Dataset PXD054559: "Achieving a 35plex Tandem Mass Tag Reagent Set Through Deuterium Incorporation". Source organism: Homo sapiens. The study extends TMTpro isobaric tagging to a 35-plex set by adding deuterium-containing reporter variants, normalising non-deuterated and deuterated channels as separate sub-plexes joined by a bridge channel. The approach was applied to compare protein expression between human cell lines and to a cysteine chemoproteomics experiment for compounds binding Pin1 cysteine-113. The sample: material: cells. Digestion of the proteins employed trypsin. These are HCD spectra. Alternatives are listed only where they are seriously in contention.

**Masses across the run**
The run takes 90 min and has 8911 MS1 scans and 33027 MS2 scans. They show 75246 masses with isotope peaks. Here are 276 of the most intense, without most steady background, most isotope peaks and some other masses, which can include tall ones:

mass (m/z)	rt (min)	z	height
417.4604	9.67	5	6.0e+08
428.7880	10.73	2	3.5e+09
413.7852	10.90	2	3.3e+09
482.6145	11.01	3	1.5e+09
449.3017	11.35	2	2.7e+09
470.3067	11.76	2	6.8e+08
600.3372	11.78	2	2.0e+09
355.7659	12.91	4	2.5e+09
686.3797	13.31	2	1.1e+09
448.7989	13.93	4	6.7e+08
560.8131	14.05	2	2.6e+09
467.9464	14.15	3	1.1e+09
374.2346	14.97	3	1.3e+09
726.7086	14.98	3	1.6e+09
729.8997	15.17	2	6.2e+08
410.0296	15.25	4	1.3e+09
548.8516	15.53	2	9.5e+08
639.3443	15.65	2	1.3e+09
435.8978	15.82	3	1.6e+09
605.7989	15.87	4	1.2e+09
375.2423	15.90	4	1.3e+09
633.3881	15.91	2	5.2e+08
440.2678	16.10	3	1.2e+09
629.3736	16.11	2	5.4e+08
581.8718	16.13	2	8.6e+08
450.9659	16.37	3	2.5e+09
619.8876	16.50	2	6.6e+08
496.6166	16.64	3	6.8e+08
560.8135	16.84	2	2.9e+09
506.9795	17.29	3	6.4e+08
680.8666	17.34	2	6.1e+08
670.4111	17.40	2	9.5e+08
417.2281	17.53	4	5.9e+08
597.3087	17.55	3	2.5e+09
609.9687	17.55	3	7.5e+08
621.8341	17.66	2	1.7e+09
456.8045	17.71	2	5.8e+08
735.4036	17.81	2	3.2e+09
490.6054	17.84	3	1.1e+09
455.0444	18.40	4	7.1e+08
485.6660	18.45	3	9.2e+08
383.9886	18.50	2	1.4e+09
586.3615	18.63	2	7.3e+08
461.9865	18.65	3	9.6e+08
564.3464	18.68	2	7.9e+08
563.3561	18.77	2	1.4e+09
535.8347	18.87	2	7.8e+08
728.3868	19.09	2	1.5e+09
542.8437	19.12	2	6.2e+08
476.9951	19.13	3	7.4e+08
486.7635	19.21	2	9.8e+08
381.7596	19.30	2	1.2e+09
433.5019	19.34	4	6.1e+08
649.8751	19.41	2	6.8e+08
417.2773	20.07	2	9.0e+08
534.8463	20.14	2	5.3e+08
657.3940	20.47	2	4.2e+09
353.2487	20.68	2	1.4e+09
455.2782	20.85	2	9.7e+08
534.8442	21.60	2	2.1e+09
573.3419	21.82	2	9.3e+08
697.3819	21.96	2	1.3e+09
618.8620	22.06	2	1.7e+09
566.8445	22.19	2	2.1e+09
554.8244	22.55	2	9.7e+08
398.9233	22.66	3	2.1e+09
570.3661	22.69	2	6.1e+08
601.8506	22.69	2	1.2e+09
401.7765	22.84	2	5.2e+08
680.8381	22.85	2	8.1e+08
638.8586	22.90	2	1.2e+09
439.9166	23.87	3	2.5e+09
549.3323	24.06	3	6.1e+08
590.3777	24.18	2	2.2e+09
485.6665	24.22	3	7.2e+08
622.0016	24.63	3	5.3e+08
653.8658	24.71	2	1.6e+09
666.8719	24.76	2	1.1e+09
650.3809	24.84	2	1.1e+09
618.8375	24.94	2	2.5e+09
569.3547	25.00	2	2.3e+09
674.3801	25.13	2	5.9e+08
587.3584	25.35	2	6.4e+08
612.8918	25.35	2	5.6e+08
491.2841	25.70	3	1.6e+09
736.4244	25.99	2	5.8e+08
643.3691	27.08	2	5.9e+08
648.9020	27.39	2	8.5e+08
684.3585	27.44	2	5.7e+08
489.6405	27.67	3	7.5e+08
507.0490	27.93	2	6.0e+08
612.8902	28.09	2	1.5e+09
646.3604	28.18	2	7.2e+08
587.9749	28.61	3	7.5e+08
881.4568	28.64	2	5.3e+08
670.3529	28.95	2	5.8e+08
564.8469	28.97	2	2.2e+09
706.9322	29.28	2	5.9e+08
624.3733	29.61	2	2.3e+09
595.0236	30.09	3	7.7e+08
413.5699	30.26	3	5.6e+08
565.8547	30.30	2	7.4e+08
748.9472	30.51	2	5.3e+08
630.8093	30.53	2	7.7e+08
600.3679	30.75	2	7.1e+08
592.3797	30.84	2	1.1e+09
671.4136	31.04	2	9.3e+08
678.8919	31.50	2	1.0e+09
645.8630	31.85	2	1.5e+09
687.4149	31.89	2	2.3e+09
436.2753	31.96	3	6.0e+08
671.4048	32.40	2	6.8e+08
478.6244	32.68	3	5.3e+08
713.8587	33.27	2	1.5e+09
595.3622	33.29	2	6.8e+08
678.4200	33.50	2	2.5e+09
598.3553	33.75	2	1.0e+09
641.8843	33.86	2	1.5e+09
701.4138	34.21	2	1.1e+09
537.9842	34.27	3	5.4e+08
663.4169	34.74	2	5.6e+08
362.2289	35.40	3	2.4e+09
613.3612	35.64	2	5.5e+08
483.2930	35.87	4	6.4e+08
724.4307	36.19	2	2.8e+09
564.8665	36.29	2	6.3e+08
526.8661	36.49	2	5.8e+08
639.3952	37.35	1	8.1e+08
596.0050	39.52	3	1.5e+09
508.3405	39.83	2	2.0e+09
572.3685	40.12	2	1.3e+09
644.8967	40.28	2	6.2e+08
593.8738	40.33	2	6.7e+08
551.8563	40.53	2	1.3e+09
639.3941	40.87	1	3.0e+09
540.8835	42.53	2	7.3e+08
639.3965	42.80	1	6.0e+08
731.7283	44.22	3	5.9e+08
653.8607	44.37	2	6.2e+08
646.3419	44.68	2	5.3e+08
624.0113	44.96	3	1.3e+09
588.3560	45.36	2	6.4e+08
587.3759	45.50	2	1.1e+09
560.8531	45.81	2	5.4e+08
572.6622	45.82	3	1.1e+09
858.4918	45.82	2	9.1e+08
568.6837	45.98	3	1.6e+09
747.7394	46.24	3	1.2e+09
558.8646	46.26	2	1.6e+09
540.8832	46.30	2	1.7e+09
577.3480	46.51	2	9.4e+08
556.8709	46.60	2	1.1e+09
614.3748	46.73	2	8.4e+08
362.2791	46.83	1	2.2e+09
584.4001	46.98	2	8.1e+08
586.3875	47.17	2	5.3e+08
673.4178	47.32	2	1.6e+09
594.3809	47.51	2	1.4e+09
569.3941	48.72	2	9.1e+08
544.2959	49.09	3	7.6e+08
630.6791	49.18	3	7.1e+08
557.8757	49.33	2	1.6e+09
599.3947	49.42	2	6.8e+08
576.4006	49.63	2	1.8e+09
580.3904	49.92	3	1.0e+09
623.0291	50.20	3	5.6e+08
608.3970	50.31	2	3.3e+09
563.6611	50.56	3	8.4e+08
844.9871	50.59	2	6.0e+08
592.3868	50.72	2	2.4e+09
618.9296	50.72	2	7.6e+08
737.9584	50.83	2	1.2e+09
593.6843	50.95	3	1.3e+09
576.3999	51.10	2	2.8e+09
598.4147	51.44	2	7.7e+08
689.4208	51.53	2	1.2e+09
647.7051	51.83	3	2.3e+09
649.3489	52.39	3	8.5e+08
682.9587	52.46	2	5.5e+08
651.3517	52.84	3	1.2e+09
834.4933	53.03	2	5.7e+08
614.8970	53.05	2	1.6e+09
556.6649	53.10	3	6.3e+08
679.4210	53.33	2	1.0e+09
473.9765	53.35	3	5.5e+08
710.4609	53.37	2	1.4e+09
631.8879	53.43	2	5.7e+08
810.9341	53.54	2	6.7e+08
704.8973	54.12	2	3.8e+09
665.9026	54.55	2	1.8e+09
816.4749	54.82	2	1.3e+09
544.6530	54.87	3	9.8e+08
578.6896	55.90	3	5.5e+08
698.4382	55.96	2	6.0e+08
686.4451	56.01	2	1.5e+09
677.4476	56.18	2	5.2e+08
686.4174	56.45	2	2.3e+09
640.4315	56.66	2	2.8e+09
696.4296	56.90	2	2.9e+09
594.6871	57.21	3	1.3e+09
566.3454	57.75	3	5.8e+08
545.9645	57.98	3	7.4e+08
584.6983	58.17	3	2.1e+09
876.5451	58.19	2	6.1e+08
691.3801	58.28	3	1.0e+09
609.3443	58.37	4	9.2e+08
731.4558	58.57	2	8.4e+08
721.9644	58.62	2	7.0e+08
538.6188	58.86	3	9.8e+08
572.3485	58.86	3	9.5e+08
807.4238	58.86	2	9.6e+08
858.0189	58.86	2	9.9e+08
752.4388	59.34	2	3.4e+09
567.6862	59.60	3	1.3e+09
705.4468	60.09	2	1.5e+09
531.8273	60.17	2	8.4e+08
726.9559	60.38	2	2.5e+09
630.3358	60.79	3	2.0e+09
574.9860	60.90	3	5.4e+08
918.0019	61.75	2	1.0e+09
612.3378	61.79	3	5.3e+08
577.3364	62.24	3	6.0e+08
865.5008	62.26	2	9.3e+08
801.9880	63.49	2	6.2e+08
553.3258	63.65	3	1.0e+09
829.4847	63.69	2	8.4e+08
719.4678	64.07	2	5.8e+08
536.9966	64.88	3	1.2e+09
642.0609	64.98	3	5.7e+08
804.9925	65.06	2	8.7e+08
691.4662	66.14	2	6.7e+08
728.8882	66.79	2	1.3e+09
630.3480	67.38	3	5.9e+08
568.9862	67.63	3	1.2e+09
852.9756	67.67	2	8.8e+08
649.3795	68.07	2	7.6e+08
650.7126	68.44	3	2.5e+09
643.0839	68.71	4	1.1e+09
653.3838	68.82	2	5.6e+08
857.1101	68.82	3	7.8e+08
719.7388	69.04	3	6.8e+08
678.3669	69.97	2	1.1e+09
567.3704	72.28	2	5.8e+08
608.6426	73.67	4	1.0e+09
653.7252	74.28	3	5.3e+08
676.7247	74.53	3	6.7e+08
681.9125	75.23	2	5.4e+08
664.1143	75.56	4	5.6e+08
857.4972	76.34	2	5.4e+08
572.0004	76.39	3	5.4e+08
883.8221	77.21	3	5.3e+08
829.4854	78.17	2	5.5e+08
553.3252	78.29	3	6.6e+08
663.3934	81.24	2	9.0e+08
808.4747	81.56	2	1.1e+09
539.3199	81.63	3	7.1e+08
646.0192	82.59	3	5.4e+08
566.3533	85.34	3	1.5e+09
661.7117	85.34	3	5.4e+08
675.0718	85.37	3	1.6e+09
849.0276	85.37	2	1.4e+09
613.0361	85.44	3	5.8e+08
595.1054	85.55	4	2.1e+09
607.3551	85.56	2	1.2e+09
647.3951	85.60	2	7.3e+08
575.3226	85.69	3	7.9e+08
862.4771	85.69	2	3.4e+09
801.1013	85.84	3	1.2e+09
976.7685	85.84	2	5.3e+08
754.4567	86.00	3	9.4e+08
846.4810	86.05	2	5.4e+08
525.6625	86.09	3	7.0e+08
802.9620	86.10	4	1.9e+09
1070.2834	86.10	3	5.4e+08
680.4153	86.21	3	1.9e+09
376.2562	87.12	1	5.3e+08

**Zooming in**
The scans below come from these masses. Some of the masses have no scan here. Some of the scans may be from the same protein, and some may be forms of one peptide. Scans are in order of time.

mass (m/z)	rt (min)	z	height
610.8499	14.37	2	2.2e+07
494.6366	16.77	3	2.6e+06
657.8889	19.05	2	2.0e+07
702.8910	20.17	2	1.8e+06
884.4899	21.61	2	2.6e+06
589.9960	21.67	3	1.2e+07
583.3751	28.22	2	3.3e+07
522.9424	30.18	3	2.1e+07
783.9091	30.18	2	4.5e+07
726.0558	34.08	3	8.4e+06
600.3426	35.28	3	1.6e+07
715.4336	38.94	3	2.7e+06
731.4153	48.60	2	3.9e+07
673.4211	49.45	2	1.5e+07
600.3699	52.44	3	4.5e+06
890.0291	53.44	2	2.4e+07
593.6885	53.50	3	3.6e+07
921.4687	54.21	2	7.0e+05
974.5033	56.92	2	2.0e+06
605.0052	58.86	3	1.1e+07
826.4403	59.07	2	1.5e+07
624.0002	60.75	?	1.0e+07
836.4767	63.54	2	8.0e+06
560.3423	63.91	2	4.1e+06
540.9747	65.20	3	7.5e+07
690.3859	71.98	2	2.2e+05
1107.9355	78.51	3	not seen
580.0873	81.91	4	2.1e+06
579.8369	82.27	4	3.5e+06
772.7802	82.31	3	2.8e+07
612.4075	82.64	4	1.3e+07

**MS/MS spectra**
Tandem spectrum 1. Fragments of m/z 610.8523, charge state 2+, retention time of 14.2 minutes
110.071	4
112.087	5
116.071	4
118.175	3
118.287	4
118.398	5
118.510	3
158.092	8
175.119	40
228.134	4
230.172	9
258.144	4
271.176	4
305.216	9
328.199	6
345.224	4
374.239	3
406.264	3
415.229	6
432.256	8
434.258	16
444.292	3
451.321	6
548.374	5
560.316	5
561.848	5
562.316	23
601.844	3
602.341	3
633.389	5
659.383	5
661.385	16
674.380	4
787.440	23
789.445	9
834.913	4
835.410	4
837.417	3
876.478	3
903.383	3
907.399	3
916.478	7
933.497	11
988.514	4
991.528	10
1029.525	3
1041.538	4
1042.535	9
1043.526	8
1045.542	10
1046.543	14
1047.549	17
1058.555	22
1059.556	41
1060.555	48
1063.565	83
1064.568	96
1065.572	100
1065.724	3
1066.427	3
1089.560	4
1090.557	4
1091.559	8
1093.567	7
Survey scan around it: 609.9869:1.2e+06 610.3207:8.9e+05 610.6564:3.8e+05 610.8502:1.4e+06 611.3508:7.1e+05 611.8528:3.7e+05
Annotation:
| m/z | ion |
|---|---|
| 175.119 | y1 |
| 345.224 | y3 |
| 432.256 | y4 |
| 560.316 | y5 |
| 659.383 | y6 |
| 787.440 | y7 |
| 434.258 | b1 |
| 562.316 | b2 |
| 661.385 | b3 |
| 789.445 | b4 |
| 876.478 | b5 |
| 933.497 | b6 |
| 158.092 | y1-NH3 |
| 271.176 | y2-NH3 |
| 328.199 | y3-NH3 |
| 415.229 | y4-NH3 |
| 916.478 | b6-NH3 |
| 406.264 | a1 |
| 633.389 | a3 |
| 601.844 | p-H2O++ |
| 602.341 | p-NH3++ |
| 258.144 | int. SGL |
| 112.087 | imm R-NH3 |
| 305.216 | tag ion |
Plausible peptides:
1) [+304.2071]-EQVQSGLR 99%
Protein: Protein CIP2A (CIP2A, Q8TCG1)

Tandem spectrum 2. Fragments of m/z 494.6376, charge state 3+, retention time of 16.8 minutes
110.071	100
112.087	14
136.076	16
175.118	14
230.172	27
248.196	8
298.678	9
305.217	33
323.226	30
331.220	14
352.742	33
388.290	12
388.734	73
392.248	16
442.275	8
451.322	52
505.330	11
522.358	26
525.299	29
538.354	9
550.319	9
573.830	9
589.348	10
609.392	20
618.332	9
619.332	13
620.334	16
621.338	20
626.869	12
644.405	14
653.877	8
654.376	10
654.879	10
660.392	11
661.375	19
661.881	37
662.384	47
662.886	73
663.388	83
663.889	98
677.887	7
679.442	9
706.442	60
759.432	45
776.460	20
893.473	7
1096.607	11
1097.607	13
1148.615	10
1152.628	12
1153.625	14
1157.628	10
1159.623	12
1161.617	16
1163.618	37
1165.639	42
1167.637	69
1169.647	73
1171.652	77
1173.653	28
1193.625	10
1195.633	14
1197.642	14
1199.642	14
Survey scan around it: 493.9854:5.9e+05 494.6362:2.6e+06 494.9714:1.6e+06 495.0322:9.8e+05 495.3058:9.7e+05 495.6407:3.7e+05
Annotation:
| m/z | ion |
|---|---|
| 451.322 | y1 |
| 522.358 | y2 |
| 609.392 | y3 |
| 706.442 | y4 |
| 392.248 | b1 |
| 505.330 | b2 |
| 331.220 | b3++ |
| 776.460 | b4 |
| 388.734 | b4++ |
| 644.405 | b3-NH3 |
| 759.432 | b4-NH3 |
| 112.087 | imm R-NH3 |
| 305.217 | tag ion |
Plausible peptides:
1) [+304.2071]-SLRDPSAK[+304.2071] 99%
Protein: Tryptophan--tRNA ligase, mitochondrial (WARS2, Q9UGM6)

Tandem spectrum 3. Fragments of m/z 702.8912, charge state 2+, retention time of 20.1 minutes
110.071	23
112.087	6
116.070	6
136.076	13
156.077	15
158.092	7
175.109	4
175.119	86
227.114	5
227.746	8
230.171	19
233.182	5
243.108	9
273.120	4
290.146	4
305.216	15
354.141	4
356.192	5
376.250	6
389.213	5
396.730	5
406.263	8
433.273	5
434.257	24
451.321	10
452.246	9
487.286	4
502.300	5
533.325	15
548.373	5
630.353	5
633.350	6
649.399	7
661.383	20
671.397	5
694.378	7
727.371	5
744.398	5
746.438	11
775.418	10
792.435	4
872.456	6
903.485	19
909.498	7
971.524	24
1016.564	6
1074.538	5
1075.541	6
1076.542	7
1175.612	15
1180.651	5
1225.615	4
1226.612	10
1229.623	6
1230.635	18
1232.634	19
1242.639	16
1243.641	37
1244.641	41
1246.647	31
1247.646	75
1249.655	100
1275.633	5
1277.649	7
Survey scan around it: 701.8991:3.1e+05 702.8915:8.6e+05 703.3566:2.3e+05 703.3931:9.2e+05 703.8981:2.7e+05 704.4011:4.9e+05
Annotation:
| m/z | ion |
|---|---|
| 175.119 | y1 |
| 290.146 | y2 |
| 389.213 | y3 |
| 502.300 | y4 |
| 630.353 | y5 |
| 744.398 | y6 |
| 872.456 | y7 |
| 971.524 | y8 |
| 434.257 | b1 |
| 533.325 | b2 |
| 661.383 | b3 |
| 775.418 | b4 |
| 903.485 | b5 |
| 1016.564 | b6 |
| 158.092 | y1-NH3 |
| 273.120 | y2-NH3 |
| 727.371 | y6-NH3 |
| 406.263 | a1 |
| 694.378 | p-NH3++ |
| 356.192 | int. NQL |
| 112.087 | imm R-NH3 |
| 305.216 | tag ion |
Plausible peptides:
1) [+304.2071]-EVQNQLVDR 99%
Protein: Protein CIP2A (CIP2A, Q8TCG1)

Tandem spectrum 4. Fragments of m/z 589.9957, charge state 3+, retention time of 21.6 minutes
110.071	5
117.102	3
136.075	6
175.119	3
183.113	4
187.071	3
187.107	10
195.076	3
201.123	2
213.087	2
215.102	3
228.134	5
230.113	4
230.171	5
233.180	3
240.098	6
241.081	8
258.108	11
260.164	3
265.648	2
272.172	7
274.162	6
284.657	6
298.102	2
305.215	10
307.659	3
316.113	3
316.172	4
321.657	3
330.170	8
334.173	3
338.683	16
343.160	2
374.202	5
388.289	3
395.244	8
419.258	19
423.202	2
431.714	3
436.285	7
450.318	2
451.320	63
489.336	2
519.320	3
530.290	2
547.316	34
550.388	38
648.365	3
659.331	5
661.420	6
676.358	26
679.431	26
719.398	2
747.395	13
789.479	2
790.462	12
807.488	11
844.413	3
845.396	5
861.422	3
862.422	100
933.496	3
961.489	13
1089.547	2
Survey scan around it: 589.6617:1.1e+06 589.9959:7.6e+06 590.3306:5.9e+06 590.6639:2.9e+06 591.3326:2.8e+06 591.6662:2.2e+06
Annotation:
| m/z | ion |
|---|---|
| 451.320 | y1 |
| 550.388 | y2 |
| 679.431 | y3 |
| 807.488 | y4 |
| 419.258 | b1 |
| 547.316 | b2 |
| 676.358 | b3 |
| 747.395 | b4 |
| 862.422 | b5 |
| 961.489 | b6 |
| 1089.547 | b7 |
| 661.420 | y3-H2O |
| 789.479 | y4-H2O |
| 790.462 | y4-NH3 |
| 395.244 | y4-H2O++ |
| 530.290 | b2-NH3 |
| 659.331 | b3-NH3 |
| 844.413 | b5-H2O |
| 845.396 | b5-NH3 |
| 519.320 | a2 |
| 648.365 | a3 |
| 719.398 | a4 |
| 933.496 | a6 |
| 187.071 | int. AD |
| 187.107 | int. DV-CO |
| 215.102 | int. DV |
| 228.134 | int. VQ |
| 230.113 | int. QE-CO |
| 240.098 | int. QE-H2O |
| 258.108 | int. QE |
| 298.102 | int. EAD-H2O |
| 316.113 | int. EAD |
| 343.160 | int. DVQ |
| 305.215 | tag ion |
Plausible peptides:
1) [+304.2071]-NQEADVQEVK[+304.2071] 99%
Protein: E3 ubiquitin-protein ligase RNF213 (RNF213, Q63HN8)

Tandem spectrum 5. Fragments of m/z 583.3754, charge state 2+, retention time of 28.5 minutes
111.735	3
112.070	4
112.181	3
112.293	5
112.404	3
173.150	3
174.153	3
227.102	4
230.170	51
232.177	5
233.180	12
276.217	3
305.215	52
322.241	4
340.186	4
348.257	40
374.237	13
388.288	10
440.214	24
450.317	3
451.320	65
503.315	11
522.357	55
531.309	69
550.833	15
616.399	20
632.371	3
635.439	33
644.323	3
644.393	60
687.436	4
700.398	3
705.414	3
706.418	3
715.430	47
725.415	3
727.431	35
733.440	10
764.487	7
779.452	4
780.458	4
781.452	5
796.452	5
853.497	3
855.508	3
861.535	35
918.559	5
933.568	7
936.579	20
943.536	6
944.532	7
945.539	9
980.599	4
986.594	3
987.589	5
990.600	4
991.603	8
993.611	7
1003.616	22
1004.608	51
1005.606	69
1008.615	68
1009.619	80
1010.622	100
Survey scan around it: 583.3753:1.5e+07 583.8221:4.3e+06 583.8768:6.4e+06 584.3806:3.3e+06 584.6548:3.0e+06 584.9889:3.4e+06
Annotation: nothing assigned
Plausible peptides: no reliable match

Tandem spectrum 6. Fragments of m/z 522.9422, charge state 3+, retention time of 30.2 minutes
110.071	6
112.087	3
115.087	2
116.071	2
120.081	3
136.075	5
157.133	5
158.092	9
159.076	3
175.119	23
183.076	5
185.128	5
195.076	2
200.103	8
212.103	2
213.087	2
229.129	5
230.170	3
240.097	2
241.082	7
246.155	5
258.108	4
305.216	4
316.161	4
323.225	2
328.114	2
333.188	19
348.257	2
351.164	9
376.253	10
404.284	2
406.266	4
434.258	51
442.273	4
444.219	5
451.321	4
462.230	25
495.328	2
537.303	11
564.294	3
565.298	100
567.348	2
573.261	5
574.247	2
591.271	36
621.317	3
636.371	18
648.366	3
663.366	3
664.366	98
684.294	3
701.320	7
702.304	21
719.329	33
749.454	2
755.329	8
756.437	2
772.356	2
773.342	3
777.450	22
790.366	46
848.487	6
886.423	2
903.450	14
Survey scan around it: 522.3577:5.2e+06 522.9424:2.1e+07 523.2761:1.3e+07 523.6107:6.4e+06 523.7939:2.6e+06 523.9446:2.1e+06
Annotation:
| m/z | ion |
|---|---|
| 175.119 | y1 |
| 246.155 | y2 |
| 333.188 | y3 |
| 462.230 | y4 |
| 591.271 | y5 |
| 719.329 | y6 |
| 790.366 | y7 |
| 903.450 | y8 |
| 434.258 | b1 |
| 565.298 | b2 |
| 664.366 | b3 |
| 777.450 | b4 |
| 848.487 | b5 |
| 158.092 | y1-NH3 |
| 229.129 | y2-NH3 |
| 316.161 | y3-NH3 |
| 444.219 | y4-H2O |
| 573.261 | y5-H2O |
| 574.247 | y5-NH3 |
| 701.320 | y6-H2O |
| 702.304 | y6-NH3 |
| 351.164 | y6-H2O++ |
| 772.356 | y7-H2O |
| 773.342 | y7-NH3 |
| 886.423 | y8-NH3 |
| 406.266 | a1 |
| 537.303 | a2 |
| 636.371 | a3 |
| 749.454 | a4 |
| 157.133 | int. LA-CO |
| 159.076 | int. SA |
| 185.128 | int. LA |
| 200.103 | int. AQ |
| 240.097 | int. QE-H2O |
| 258.108 | int. QE |
| 112.087 | imm R-NH3 |
| 305.216 | tag ion |
Plausible peptides:
1) [+304.2071]-EMVLAQEESAR 99%
Protein: ELKS/Rab6-interacting/CAST family member 1 (ERC1, Q8IUD2)

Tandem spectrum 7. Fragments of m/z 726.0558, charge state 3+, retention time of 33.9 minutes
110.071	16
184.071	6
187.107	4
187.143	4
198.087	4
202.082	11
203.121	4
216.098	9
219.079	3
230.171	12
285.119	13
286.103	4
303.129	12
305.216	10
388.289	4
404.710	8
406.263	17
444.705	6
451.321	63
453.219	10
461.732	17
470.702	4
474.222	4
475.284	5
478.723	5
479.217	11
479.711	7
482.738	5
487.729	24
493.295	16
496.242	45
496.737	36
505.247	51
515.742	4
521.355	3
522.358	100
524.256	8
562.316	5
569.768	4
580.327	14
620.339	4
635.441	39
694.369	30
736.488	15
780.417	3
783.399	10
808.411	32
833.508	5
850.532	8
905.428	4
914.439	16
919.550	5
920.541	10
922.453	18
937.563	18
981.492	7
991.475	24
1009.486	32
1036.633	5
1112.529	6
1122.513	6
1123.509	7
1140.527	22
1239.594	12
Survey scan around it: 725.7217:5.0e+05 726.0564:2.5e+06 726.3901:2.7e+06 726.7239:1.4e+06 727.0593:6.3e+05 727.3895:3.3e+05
Annotation:
| m/z | ion |
|---|---|
| 451.321 | y1 |
| 522.358 | y2 |
| 635.441 | y3 |
| 736.488 | y4 |
| 850.532 | y5 |
| 937.563 | y6 |
| 1036.633 | y7 |
| 406.263 | b1 |
| 493.295 | b2 |
| 580.327 | b3 |
| 694.369 | b4 |
| 808.411 | b5 |
| 922.453 | b6 |
| 1009.486 | b7 |
| 1140.527 | b8 |
| 1239.594 | b9 |
| 833.508 | y5-NH3 |
| 919.550 | y6-H2O |
| 920.541 | y6-NH3 |
| 475.284 | b2-H2O |
| 562.316 | b3-H2O |
| 905.428 | b6-NH3 |
| 991.475 | b7-H2O |
| 1122.513 | b8-H2O |
| 1123.509 | b8-NH3 |
| 780.417 | a5 |
| 981.492 | a7 |
| 1112.529 | a8 |
| 184.071 | int. SN-H2O |
| 187.107 | int. VS |
| 198.087 | int. NT-H2O |
| 202.082 | int. SN |
| 216.098 | int. NT |
| 219.079 | int. SM |
| 285.119 | int. SNT-H2O |
| 303.129 | int. SNT |
| 305.216 | tag ion |
Plausible peptides:
1) [+304.2071]-TSSNNNSMVSNTLAK[+304.2071] 99%
Protein: Nibrin (NBN, O60934)

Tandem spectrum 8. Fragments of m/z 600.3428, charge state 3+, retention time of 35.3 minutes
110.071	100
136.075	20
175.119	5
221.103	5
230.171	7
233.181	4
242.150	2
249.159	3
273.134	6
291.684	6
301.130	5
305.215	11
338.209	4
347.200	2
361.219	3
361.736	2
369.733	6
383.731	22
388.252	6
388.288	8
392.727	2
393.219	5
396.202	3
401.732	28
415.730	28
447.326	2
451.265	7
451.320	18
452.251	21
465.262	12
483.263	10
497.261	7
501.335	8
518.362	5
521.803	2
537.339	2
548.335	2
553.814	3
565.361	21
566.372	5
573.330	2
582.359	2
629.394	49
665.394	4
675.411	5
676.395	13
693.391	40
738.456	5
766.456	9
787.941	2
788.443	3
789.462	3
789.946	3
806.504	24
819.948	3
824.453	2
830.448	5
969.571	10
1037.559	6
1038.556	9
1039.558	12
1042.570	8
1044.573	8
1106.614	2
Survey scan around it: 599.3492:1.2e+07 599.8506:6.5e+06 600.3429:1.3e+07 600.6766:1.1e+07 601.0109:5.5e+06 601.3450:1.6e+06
Annotation:
| m/z | ion |
|---|---|
| 451.320 | y1 |
| 565.361 | y2 |
| 806.504 | y4 |
| 969.571 | y5 |
| 553.814 | y6++ |
| 452.251 | b1 |
| 693.391 | b3 |
| 830.448 | b4 |
| 415.730 | b4++ |
| 497.261 | b5++ |
| 1106.614 | b6 |
| 548.335 | y2-NH3 |
| 675.411 | y3-H2O |
| 676.395 | y3-NH3 |
| 501.335 | b2-CH4SO |
| 629.394 | b3-CH4SO |
| 766.456 | b4-CH4SO |
| 537.339 | a2 |
| 665.394 | a3 |
| 242.150 | int. LQ |
| 273.134 | int. HY-CO |
| 301.130 | int. HY |
| 110.071 | imm H |
| 136.075 | imm Y |
| 305.215 | tag ion |
Plausible peptides:
1) [+304.2071]-M[+15.9949]LQHYLQNK[+304.2071] 99%
Protein: Nucleoporin NUP188 (NUP188, Q5SRE5)

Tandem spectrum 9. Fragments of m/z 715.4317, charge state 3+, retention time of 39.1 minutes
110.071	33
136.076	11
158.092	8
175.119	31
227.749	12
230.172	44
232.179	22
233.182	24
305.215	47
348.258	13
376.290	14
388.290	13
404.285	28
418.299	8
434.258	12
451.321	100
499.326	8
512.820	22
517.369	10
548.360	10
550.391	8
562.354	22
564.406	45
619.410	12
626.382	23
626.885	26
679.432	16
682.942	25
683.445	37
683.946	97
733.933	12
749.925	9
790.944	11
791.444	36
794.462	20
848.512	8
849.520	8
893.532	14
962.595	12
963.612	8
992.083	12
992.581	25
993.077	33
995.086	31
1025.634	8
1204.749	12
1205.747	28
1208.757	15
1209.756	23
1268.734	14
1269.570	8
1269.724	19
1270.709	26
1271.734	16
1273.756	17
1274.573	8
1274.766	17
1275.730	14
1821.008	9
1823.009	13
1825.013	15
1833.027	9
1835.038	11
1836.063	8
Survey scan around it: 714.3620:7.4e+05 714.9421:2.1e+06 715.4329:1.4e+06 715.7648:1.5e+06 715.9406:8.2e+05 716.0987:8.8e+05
Annotation:
| m/z | ion |
|---|---|
| 451.321 | y1 |
| 564.406 | y2 |
| 679.432 | y3 |
| 794.462 | y4 |
| 893.532 | y5 |
| 512.820 | b4++ |
| 562.354 | b5++ |
| 626.382 | b6++ |
| 790.944 | b9++ |
| 305.215 | tag ion |
| 626.885 | b6++ iso1 |
Plausible peptides:
1) [+304.2071]-K[+304.2071]GTEVQVDDIK[+304.2071] 99%
Protein: RuvB-like 2 (RUVBL2, Q9Y230)

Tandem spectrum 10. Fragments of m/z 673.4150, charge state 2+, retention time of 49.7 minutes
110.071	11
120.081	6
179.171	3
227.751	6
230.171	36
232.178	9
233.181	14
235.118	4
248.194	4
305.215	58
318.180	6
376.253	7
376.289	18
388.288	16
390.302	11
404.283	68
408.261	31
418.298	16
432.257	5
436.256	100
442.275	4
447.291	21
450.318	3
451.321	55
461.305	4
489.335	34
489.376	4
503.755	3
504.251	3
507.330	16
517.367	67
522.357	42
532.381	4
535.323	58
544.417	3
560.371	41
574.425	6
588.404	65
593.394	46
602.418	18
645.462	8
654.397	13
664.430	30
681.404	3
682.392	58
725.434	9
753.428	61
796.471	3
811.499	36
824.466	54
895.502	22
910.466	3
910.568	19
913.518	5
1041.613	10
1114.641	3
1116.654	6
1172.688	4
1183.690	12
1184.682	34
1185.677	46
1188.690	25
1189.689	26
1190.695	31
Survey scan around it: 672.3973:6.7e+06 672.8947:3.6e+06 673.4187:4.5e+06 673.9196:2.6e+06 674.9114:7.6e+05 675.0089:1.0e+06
Annotation:
| m/z | ion |
|---|---|
| 451.321 | y1 |
| 522.357 | y2 |
| 593.394 | y3 |
| 664.430 | y4 |
| 811.499 | y5 |
| 910.568 | y6 |
| 436.256 | b1 |
| 535.323 | b2 |
| 682.392 | b3 |
| 753.428 | b4 |
| 824.466 | b5 |
| 895.502 | b6 |
| 408.261 | a1 |
| 507.330 | a2 |
| 654.397 | a3 |
| 725.434 | a4 |
| 796.471 | a5 |
| 318.180 | int. VFA |
| 120.081 | imm F |
| 305.215 | tag ion |
Plausible peptides:
1) [+304.2071]-MVFAAAK[+304.2071] 99%
Protein: E3 ubiquitin-protein ligase RNF213 (RNF213, Q63HN8)

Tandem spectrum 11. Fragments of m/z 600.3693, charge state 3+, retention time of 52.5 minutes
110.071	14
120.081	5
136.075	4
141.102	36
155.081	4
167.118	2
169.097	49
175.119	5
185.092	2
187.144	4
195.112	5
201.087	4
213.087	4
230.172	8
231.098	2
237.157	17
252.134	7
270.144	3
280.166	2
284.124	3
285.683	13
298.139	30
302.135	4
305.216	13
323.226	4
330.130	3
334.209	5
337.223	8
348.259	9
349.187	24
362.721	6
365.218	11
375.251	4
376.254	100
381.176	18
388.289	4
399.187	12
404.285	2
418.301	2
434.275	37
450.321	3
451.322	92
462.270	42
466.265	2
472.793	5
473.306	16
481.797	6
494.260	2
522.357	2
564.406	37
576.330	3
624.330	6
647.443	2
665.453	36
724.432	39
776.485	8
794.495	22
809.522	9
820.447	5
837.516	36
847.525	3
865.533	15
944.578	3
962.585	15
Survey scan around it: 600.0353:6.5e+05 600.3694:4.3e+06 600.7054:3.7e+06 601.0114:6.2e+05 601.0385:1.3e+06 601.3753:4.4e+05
Annotation:
| m/z | ion |
|---|---|
| 451.322 | y1 |
| 564.406 | y2 |
| 665.453 | y3 |
| 794.495 | y4 |
| 865.533 | y5 |
| 962.585 | y6 |
| 481.797 | y6++ |
| 376.254 | b1 |
| 473.306 | b2 |
| 724.432 | b5 |
| 837.516 | b6 |
| 647.443 | y3-H2O |
| 776.485 | y4-H2O |
| 847.525 | y5-H2O |
| 944.578 | y6-H2O |
| 472.793 | y6-H2O++ |
| 348.259 | a1 |
| 809.522 | a6 |
| 141.102 | int. PA-CO |
| 155.081 | int. PG |
| 167.118 | int. PP-CO |
| 169.097 | int. PA |
| 195.112 | int. PP |
| 201.087 | int. AE |
| 213.087 | int. ET-H2O |
| 231.098 | int. ET |
| 252.134 | int. PPG |
| 284.124 | int. AET-H2O |
| 298.139 | int. PAE |
| 302.135 | int. AET |
| 349.187 | int. PPPG |
| 365.218 | int. PPGL |
| 399.187 | int. PAET |
| 462.270 | int. PPPGL |
| 305.216 | tag ion |
Plausible peptides:
1) [+304.2071]-APPPGLPAETIK[+304.2071] 99%
Protein: Cyclin-dependent kinase 4 (CDK4, P11802)

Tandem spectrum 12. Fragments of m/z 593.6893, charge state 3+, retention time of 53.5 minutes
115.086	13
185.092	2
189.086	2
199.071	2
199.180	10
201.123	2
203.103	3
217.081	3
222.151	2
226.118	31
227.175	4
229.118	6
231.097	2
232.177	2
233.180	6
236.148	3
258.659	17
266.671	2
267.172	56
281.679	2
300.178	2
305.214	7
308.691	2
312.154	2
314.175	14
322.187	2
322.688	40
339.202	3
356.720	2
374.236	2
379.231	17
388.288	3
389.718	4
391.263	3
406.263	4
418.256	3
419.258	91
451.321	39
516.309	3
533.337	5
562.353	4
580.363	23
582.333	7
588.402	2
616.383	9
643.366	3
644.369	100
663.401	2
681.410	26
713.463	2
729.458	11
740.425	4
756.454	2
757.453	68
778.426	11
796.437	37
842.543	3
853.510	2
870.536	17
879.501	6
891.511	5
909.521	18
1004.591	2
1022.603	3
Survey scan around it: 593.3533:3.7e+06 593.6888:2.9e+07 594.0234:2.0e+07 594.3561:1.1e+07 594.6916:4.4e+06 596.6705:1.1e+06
Annotation:
| m/z | ion |
|---|---|
| 451.321 | y1 |
| 580.363 | y2 |
| 681.410 | y3 |
| 796.437 | y4 |
| 909.521 | y5 |
| 1022.603 | y6 |
| 419.258 | b1 |
| 516.309 | b2 |
| 644.369 | b3 |
| 757.453 | b4 |
| 870.536 | b5 |
| 562.353 | y2-H2O |
| 281.679 | y2-H2O++ |
| 663.401 | y3-H2O |
| 778.426 | y4-H2O |
| 389.718 | y4-H2O++ |
| 891.511 | y5-H2O |
| 1004.591 | y6-H2O |
| 740.425 | b4-NH3 |
| 853.510 | b5-NH3 |
| 391.263 | a1 |
| 729.458 | a4 |
| 842.543 | a5 |
| 189.086 | int. DT-CO |
| 199.071 | int. DT-H2O |
| 199.180 | int. LI-CO |
| 201.123 | int. ID-CO |
| 203.103 | int. TE-CO |
| 217.081 | int. DT |
| 226.118 | int. PQ |
| 227.175 | int. LI |
| 229.118 | int. ID |
| 231.097 | int. TE |
| 339.202 | int. PQL |
| 305.214 | tag ion |
Plausible peptides:
1) [+304.2071]-NPQLIIDTEK[+304.2071] 99%
Protein: NACHT, LRR and PYD domains-containing protein 2 (NLRP2, Q9NX02)

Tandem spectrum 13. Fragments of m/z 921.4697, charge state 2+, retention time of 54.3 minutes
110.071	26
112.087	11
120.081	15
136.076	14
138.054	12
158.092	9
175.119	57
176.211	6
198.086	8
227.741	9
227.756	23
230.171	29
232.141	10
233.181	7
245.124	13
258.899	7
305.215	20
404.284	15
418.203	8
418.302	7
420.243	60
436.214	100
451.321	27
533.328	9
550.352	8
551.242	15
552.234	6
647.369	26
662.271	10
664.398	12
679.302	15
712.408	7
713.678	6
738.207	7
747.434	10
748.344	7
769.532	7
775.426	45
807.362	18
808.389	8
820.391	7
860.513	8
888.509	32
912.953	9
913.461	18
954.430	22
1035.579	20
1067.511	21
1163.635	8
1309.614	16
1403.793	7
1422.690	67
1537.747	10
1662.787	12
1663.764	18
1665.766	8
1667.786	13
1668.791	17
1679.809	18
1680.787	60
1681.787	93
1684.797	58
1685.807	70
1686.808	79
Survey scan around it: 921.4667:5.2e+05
Annotation:
| m/z | ion |
|---|---|
| 175.119 | y1 |
| 436.214 | y4 |
| 551.242 | y5 |
| 679.302 | y6 |
| 807.362 | y7 |
| 954.430 | y8 |
| 1067.511 | y9 |
| 1309.614 | y11 |
| 1422.690 | y12 |
| 420.243 | b1 |
| 533.328 | b2 |
| 647.369 | b3 |
| 775.426 | b4 |
| 888.509 | b5 |
| 1035.579 | b6 |
| 1163.635 | b7 |
| 158.092 | y1-NH3 |
| 245.124 | y2-NH3 |
| 418.203 | y4-H2O |
| 662.271 | y6-NH3 |
| 747.434 | a4 |
| 860.513 | a5 |
| 912.953 | p-NH3++ |
| 112.087 | imm R-NH3 |
| 120.081 | imm F |
| 305.215 | tag ion |
| 913.461 | p-NH3++ iso1 |
Plausible peptides:
1) [+304.2071]-DLNQLFQQDSSSR 99%
Protein: ELKS/Rab6-interacting/CAST family member 1 (ERC1, Q8IUD2)

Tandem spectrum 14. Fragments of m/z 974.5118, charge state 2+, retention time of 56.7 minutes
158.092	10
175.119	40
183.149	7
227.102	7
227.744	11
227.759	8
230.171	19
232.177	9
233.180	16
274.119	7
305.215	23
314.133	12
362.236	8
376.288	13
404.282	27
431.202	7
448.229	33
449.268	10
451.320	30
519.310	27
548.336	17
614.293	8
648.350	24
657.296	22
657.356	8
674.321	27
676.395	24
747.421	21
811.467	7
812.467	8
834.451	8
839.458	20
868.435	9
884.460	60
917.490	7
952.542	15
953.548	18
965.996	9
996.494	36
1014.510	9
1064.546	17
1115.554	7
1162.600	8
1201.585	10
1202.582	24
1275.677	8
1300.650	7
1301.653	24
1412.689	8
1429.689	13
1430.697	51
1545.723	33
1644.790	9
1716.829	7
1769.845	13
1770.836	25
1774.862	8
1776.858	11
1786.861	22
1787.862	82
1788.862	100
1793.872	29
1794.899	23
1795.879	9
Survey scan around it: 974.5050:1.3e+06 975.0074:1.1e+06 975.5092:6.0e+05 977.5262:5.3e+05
Annotation:
| m/z | ion |
|---|---|
| 175.119 | y1 |
| 448.229 | y3 |
| 674.321 | y5 |
| 884.460 | y7 |
| 1201.585 | y10 |
| 1300.650 | y11 |
| 1429.689 | y12 |
| 404.282 | b1 |
| 519.310 | b2 |
| 648.350 | b3 |
| 747.421 | b4 |
| 834.451 | b5 |
| 1064.546 | b7 |
| 158.092 | y1-NH3 |
| 431.202 | y3-NH3 |
| 657.296 | y5-NH3 |
| 917.490 | b6-H2O |
| 376.288 | a1 |
| 965.996 | p-NH3++ |
| 314.133 | int. PES |
| 305.215 | tag ion |
Plausible peptides:
1) [+304.2071]-VDEVSTEPIPESWR 90%
Protein: Long-chain fatty acid transport protein 2 (SLC27A2, O14975)

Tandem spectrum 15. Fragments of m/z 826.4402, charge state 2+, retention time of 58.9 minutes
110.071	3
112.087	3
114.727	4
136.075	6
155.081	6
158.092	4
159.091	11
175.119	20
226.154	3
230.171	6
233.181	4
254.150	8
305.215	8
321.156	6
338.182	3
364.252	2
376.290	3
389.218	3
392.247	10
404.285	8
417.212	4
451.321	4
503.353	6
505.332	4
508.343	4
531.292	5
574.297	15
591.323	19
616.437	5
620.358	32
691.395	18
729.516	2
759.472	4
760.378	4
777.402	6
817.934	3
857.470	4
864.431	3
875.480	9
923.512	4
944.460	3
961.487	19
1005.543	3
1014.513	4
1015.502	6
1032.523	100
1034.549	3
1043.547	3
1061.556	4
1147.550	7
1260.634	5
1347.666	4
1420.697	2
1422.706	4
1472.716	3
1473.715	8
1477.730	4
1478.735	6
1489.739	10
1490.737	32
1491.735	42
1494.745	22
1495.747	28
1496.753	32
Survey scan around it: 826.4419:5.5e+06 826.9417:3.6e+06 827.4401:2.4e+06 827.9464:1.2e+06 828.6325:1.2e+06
Annotation:
| m/z | ion |
|---|---|
| 175.119 | y1 |
| 338.182 | y2 |
| 591.323 | y5 |
| 777.402 | y6 |
| 864.431 | y7 |
| 961.487 | y8 |
| 1032.523 | y9 |
| 1147.550 | y10 |
| 1260.634 | y11 |
| 392.247 | b1 |
| 505.332 | b2 |
| 620.358 | b3 |
| 691.395 | b4 |
| 875.480 | b6 |
| 1061.556 | b7 |
| 158.092 | y1-NH3 |
| 321.156 | y2-NH3 |
| 574.297 | y5-NH3 |
| 760.378 | y6-NH3 |
| 944.460 | y8-NH3 |
| 1014.513 | y9-H2O |
| 1015.502 | y9-NH3 |
| 857.470 | b6-H2O |
| 1043.547 | b7-H2O |
| 364.252 | a1 |
| 817.934 | p-NH3++ |
| 155.081 | int. PG |
| 254.150 | int. PGV |
| 417.212 | int. PGVY |
| 112.087 | imm R-NH3 |
| 136.075 | imm Y |
| 159.091 | imm W |
| 305.215 | tag ion |
Plausible peptides:
1) [+304.2071]-SLDAPSWPGVYR 99%
Protein: Nucleoporin NUP188 (NUP188, Q5SRE5)

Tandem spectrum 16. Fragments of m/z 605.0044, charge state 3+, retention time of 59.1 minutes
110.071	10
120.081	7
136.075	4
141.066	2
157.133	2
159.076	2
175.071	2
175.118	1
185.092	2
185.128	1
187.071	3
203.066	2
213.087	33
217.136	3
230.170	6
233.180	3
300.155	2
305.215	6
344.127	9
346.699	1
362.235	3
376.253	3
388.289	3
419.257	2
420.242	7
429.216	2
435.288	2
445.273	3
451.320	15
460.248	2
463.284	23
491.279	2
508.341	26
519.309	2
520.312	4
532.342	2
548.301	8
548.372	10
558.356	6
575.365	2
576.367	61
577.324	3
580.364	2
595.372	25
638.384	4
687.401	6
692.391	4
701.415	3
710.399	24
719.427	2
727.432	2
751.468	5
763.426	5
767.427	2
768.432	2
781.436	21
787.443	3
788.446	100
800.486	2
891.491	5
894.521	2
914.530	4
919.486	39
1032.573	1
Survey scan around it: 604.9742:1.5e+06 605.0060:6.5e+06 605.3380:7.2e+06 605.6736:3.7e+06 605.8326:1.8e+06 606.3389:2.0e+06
Annotation:
| m/z | ion |
|---|---|
| 451.320 | y1 |
| 508.341 | y2 |
| 595.372 | y3 |
| 710.399 | y4 |
| 781.436 | y5 |
| 894.521 | y6 |
| 362.235 | b1 |
| 463.284 | b2 |
| 576.367 | b3 |
| 788.446 | b5 |
| 919.486 | b6 |
| 1032.573 | b7 |
| 692.391 | y4-H2O |
| 346.699 | y4-H2O++ |
| 763.426 | y5-H2O |
| 445.273 | b2-H2O |
| 558.356 | b3-H2O |
| 435.288 | a2 |
| 548.372 | a3 |
| 891.491 | a6 |
| 157.133 | int. IA-CO |
| 159.076 | int. AD-CO |
| 175.071 | int. DS-CO |
| 185.092 | int. PD-CO |
| 185.128 | int. IA |
| 187.071 | int. AD |
| 203.066 | int. DS |
| 213.087 | int. PD |
| 300.155 | int. IAD |
| 344.127 | int. PDM |
| 305.215 | tag ion |
Plausible peptides:
1) [+304.2071]-GTIPDMIADSGK[+304.2071] 99%
Protein: NEDD8-activating enzyme E1 regulatory subunit (NAE1, Q13564)

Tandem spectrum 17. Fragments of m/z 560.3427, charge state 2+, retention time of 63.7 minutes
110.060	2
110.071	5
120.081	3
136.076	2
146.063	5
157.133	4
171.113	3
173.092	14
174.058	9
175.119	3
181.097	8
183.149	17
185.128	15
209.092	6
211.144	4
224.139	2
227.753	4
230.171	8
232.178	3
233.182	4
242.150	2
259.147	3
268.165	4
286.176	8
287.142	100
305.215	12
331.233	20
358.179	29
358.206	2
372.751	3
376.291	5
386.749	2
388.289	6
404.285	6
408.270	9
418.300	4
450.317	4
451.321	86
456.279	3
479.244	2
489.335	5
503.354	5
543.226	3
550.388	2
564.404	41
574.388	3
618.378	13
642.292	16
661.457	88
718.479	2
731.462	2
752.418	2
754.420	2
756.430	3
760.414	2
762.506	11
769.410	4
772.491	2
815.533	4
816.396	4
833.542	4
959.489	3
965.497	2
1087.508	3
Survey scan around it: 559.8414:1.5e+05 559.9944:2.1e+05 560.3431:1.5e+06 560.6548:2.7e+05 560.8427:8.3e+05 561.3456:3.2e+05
Annotation:
| m/z | ion |
|---|---|
| 451.321 | y1 |
| 564.404 | y2 |
| 661.457 | y3 |
| 762.506 | y4 |
| 833.542 | y5 |
| 174.058 | b1 |
| 287.142 | b2 |
| 358.179 | b3 |
| 372.751 | y4-H2O++ |
| 815.533 | y5-H2O |
| 408.270 | y5-H2O++ |
| 146.063 | a1 |
| 259.147 | a2 |
| 157.133 | int. IA-CO |
| 173.092 | int. AT |
| 183.149 | int. PL-CO |
| 185.128 | int. IA |
| 211.144 | int. PL |
| 268.165 | int. IAT-H2O |
| 286.176 | int. IAT |
| 305.215 | tag ion |
Plausible peptides:
1) [+42.0106]-MIATPLK[+304.2071] 99%
Protein: Mis18-binding protein 1 (MIS18BP1, Q6P0N0)

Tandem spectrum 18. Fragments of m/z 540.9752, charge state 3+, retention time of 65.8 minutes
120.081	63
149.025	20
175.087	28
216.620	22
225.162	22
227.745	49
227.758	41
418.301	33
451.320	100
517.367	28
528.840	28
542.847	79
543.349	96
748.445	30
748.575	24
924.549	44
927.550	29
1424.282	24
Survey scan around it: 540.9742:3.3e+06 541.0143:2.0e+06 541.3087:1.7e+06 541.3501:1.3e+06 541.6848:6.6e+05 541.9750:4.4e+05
Annotation: nothing assigned
Plausible peptides: unidentified

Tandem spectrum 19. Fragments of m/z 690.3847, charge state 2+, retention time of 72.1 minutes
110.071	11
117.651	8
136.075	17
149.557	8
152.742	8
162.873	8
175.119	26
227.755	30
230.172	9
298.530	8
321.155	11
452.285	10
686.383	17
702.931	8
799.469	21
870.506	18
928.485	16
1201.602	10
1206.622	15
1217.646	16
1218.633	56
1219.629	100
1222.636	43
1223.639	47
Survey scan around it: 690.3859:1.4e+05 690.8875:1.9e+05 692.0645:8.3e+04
Annotation:
| m/z | ion |
|---|---|
| 175.119 | y1 |
| 928.485 | y8 |
| 452.285 | b1 |
| 686.383 | b3 |
| 799.469 | b4 |
| 870.506 | b5 |
| 321.155 | y2-NH3 |
| 136.075 | imm Y |
Plausible peptides:
1) [+304.2071]-FFSLAATYR 90%
Protein: N-alpha-acetyltransferase 60 (NAA60, Q9H7X0)

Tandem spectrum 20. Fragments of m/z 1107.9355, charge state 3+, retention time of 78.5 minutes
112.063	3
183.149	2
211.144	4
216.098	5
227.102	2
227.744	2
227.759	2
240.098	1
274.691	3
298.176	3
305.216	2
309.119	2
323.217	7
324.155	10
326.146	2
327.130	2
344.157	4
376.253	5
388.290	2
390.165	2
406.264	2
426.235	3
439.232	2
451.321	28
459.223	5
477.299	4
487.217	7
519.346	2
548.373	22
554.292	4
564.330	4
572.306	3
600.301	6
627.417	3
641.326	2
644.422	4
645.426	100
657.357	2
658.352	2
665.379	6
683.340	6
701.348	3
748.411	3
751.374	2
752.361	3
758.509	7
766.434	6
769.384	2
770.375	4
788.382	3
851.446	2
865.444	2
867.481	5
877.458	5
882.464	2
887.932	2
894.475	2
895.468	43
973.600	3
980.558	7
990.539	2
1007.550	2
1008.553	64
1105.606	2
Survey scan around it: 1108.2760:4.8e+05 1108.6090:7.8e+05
Annotation:
| m/z | ion |
|---|---|
| 451.321 | y1 |
| 548.373 | y2 |
| 274.691 | y2++ |
| 645.426 | y3 |
| 323.217 | y3++ |
| 758.509 | y4 |
| 973.600 | y6 |
| 376.253 | b1 |
| 477.299 | b2 |
| 564.330 | b3 |
| 665.379 | b4 |
| 766.434 | b5 |
| 895.468 | b6 |
| 1008.553 | b7 |
| 1105.606 | b8 |
| 627.417 | y3-H2O |
| 748.411 | b5-H2O |
| 877.458 | b6-H2O |
| 990.539 | b7-H2O |
| 867.481 | a6 |
| 980.558 | a7 |
| 183.149 | int. LP-CO |
| 211.144 | int. LP |
| 216.098 | int. SQ |
| 227.102 | int. PE |
| 298.176 | int. SPL |
| 324.155 | int. PPE |
| 326.146 | int. SQQ-H2O |
| 344.157 | int. SQQ |
| 390.165 | int. PEY |
| 426.235 | int. PLSQ |
| 487.217 | int. PPEY |
| 554.292 | int. PLSQQ |
| 600.301 | int. PPEYL |
| 641.326 | int. PLSQQS |
| 701.348 | int. PPEYLT |
| 305.216 | tag ion |
Plausible peptides:
1) [+304.2071]-ATSTTELPPEYLTSPLSQQSQLPPK[+304.2071] 99%
Protein: Hepatocyte growth factor-regulated tyrosine kinase substrate (HGS, O14964)

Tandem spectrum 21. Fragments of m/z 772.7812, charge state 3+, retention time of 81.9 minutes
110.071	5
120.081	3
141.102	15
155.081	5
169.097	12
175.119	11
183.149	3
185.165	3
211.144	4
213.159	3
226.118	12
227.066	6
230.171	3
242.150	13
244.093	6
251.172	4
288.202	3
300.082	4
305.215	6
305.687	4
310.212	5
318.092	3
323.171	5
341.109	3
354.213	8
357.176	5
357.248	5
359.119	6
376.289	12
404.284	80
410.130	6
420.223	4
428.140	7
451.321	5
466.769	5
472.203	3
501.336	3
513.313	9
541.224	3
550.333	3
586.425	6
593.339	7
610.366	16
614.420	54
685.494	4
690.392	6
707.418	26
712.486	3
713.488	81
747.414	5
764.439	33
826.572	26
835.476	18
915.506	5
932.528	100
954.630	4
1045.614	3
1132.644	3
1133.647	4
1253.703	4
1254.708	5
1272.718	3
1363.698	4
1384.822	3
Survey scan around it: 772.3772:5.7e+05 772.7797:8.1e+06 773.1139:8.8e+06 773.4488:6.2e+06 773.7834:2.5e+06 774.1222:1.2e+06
Annotation:
| m/z | ion |
|---|---|
| 175.119 | y1 |
| 288.202 | y2 |
| 513.313 | y4 |
| 610.366 | y5 |
| 305.687 | y5++ |
| 707.418 | y6 |
| 354.213 | y6++ |
| 764.439 | y7 |
| 835.476 | y8 |
| 932.528 | y9 |
| 466.769 | y9++ |
| 1045.614 | y10 |
| 1132.644 | y11 |
| 404.284 | b1 |
| 501.336 | b2 |
| 614.420 | b3 |
| 713.488 | b4 |
| 826.572 | b5 |
| 954.630 | b6 |
| 593.339 | y5-NH3 |
| 690.392 | y6-NH3 |
| 747.414 | y7-NH3 |
| 915.506 | y9-NH3 |
| 1253.703 | b9-H2O |
| 376.289 | a1 |
| 586.425 | a3 |
| 685.494 | a4 |
| 141.102 | int. PA-CO |
| 155.081 | int. GP |
| 169.097 | int. PA |
| 183.149 | int. PI-CO |
| 185.165 | int. IV-CO |
| 211.144 | int. PI |
| 213.159 | int. IV |
| 226.118 | int. PQ |
| 242.150 | int. IQ |
| 244.093 | int. QD |
| 300.082 | int. DDS-H2O |
| 310.212 | int. PIV |
| 318.092 | int. DDS |
| 323.171 | int. PPQ |
| 357.176 | int. IQD |
| 359.119 | int. QDD |
| 420.223 | int. PPPQ |
| 472.203 | int. IQDD |
| 305.215 | tag ion |
| 1133.647 | y11 iso1 |
| 1254.708 | b9-H2O iso1 |
Plausible peptides:
1) [+304.2071]-VPIVIQDDSLPAGPPPQIR 99%
Protein: SUZ RNA-binding domain-containing (SZRD1, Q7Z422)

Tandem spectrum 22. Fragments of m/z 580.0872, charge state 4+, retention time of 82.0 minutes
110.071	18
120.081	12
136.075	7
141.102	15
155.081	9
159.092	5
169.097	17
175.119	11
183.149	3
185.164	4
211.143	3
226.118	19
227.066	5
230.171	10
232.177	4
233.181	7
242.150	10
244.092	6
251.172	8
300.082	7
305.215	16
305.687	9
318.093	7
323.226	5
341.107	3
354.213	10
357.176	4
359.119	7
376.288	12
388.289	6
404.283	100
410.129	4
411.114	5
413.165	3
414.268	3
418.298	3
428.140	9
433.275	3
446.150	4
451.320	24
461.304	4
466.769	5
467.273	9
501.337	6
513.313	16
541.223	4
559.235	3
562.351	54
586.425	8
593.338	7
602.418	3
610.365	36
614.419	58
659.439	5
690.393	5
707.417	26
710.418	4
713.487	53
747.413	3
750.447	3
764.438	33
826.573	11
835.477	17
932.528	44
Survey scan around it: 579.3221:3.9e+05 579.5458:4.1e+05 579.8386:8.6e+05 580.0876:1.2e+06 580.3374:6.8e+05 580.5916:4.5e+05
Annotation:
| m/z | ion |
|---|---|
| 175.119 | y1 |
| 513.313 | y4 |
| 610.365 | y5 |
| 305.687 | y5++ |
| 707.417 | y6 |
| 354.213 | y6++ |
| 764.438 | y7 |
| 835.477 | y8 |
| 932.528 | y9 |
| 466.769 | y9++ |
| 404.283 | b1 |
| 501.337 | b2 |
| 614.419 | b3 |
| 713.487 | b4 |
| 826.573 | b5 |
| 593.338 | y5-NH3 |
| 690.393 | y6-NH3 |
| 747.413 | y7-NH3 |
| 376.288 | a1 |
| 586.425 | a3 |
| 141.102 | int. PA-CO |
| 155.081 | int. GP |
| 169.097 | int. PA |
| 183.149 | int. PI-CO |
| 211.143 | int. PI |
| 226.118 | int. PQ |
| 242.150 | int. IQ |
| 244.092 | int. QD |
| 300.082 | int. DDS-H2O |
| 318.093 | int. DDS |
| 357.176 | int. IQD |
| 359.119 | int. QDD |
| 446.150 | int. QDDS |
| 305.215 | tag ion |
| 467.273 | y9++ iso1 |
Plausible peptides:
1) [+304.2071]-VPIVIQDDSLPAGPPPQIR selected as M+1 99%
Protein: SUZ RNA-binding domain-containing (SZRD1, Q7Z422)

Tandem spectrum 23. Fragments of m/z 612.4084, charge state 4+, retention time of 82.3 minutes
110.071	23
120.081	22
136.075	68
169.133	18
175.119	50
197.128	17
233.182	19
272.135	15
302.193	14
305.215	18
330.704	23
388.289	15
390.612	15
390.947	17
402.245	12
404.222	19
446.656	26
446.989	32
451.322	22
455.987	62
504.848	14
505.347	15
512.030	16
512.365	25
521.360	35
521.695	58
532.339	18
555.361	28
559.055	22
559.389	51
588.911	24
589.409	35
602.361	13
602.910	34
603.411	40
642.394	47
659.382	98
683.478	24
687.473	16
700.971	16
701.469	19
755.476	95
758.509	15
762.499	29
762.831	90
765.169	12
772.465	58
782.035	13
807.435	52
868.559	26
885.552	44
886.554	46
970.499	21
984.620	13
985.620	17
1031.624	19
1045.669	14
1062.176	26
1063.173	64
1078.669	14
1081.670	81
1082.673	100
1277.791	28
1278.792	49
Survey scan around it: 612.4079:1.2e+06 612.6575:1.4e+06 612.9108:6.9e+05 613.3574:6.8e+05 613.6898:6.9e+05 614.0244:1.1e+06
Annotation:
| m/z | ion |
|---|---|
| 175.119 | y1 |
| 402.245 | y3 |
| 602.361 | y5 |
| 659.382 | y6 |
| 772.465 | y7 |
| 885.552 | y8 |
| 984.620 | y9 |
| 1081.670 | y10 |
| 1277.791 | y12 |
| 390.612 | b2+++ |
| 683.478 | b4++ |
| 455.987 | b4+++ |
| 521.360 | b6+++ |
| 559.055 | b7+++ |
| 272.135 | y2-NH3 |
| 532.339 | y10-H2O++ |
| 305.215 | tag ion |
| 390.947 | b2+++ iso1 |
| 521.695 | b6+++ iso1 |
| 886.554 | y8 iso1 |
| 1082.673 | y10 iso1 |
Plausible peptides:
1) [+304.2071]-K[+304.2071]K[+304.2071]PVPVLLGSLLNR 99%
Protein: NACHT, LRR and PYD domains-containing protein 2 (NLRP2, Q9NX02)

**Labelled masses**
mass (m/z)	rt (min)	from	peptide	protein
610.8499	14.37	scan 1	[+304.2071]-EQVQSGLR	CIP2A
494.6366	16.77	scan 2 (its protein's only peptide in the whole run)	[+304.2071]-SLRDPSAK[+304.2071]	WARS2 (rests on one peptide)
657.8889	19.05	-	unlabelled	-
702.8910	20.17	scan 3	[+304.2071]-EVQNQLVDR	CIP2A
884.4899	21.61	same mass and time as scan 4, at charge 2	[+304.2071]-NQEADVQEVK[+304.2071]	RNF213
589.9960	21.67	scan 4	[+304.2071]-NQEADVQEVK[+304.2071]	RNF213
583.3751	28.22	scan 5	unlabelled	-
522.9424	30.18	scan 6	[+304.2071]-EMVLAQEESAR	ERC1
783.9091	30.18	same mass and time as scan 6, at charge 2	[+304.2071]-EMVLAQEESAR	ERC1
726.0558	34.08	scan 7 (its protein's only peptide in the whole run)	[+304.2071]-TSSNNNSMVSNTLAK[+304.2071]	NBN (rests on one peptide)
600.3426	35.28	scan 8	[+304.2071]-M[+15.9949]LQHYLQNK[+304.2071]	NUP188
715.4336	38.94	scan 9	[+304.2071]-K[+304.2071]GTEVQVDDIK[+304.2071]	RUVBL2
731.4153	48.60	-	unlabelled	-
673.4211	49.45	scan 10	[+304.2071]-MVFAAAK[+304.2071]	RNF213
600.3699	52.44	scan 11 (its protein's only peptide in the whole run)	[+304.2071]-APPPGLPAETIK[+304.2071]	CDK4 (rests on one peptide)
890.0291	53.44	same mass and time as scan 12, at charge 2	[+304.2071]-NPQLIIDTEK[+304.2071]	NLRP2
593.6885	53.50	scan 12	[+304.2071]-NPQLIIDTEK[+304.2071]	NLRP2
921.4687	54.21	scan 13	[+304.2071]-DLNQLFQQDSSSR	ERC1
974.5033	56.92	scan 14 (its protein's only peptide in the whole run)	[+304.2071]-VDEVSTEPIPESWR	SLC27A2 (rests on one peptide)
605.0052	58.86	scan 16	[+304.2071]-GTIPDMIADSGK[+304.2071]	NAE1
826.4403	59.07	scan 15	[+304.2071]-SLDAPSWPGVYR	NUP188
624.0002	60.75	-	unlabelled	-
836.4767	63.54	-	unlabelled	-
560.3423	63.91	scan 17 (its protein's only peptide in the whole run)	[+42.0106]-MIATPLK[+304.2071]	MIS18BP1 (rests on one peptide)
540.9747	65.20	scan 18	unlabelled	-
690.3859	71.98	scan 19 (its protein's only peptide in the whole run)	[+304.2071]-FFSLAATYR	NAA60 (rests on one peptide)
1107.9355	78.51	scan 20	[+304.2071]-ATSTTELPPEYLTSPLSQQSQLPPK[+304.2071]	HGS
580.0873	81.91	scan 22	[+304.2071]-VPIVIQDDSLPAGPPPQIR selected as M+1	SZRD1
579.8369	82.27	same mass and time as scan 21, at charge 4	[+304.2071]-VPIVIQDDSLPAGPPPQIR	SZRD1
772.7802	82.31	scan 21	[+304.2071]-VPIVIQDDSLPAGPPPQIR	SZRD1
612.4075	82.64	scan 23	[+304.2071]-K[+304.2071]K[+304.2071]PVPVLLGSLLNR	NLRP2

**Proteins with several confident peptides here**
- Scans 1 and 3: 2 peptides of Protein CIP2A (CIP2A, Q8TCG1). These scans cover residues 523-530 and 789-797 of its 905 residues.
- Scans 4 and 10: 2 peptides of E3 ubiquitin-protein ligase RNF213 (RNF213, Q63HN8). These scans cover residues 360-369 and 2962-2968 of its 5207 residues.
- Scans 6 and 13: 2 peptides of ELKS/Rab6-interacting/CAST family member 1 (ERC1, Q8IUD2). These scans cover residues 241-253 and 857-867 of its 1116 residues.
- Scans 8 and 15: 2 peptides of Nucleoporin NUP188 (NUP188, Q5SRE5). These scans cover residues 1387-1398 and 1497-1505 of its 1749 residues.
- Scans 12 and 23: 2 peptides of NACHT, LRR and PYD domains-containing protein 2 (NLRP2, Q9NX02). These scans cover residues 311-324 and 1038-1047 of its 1062 residues.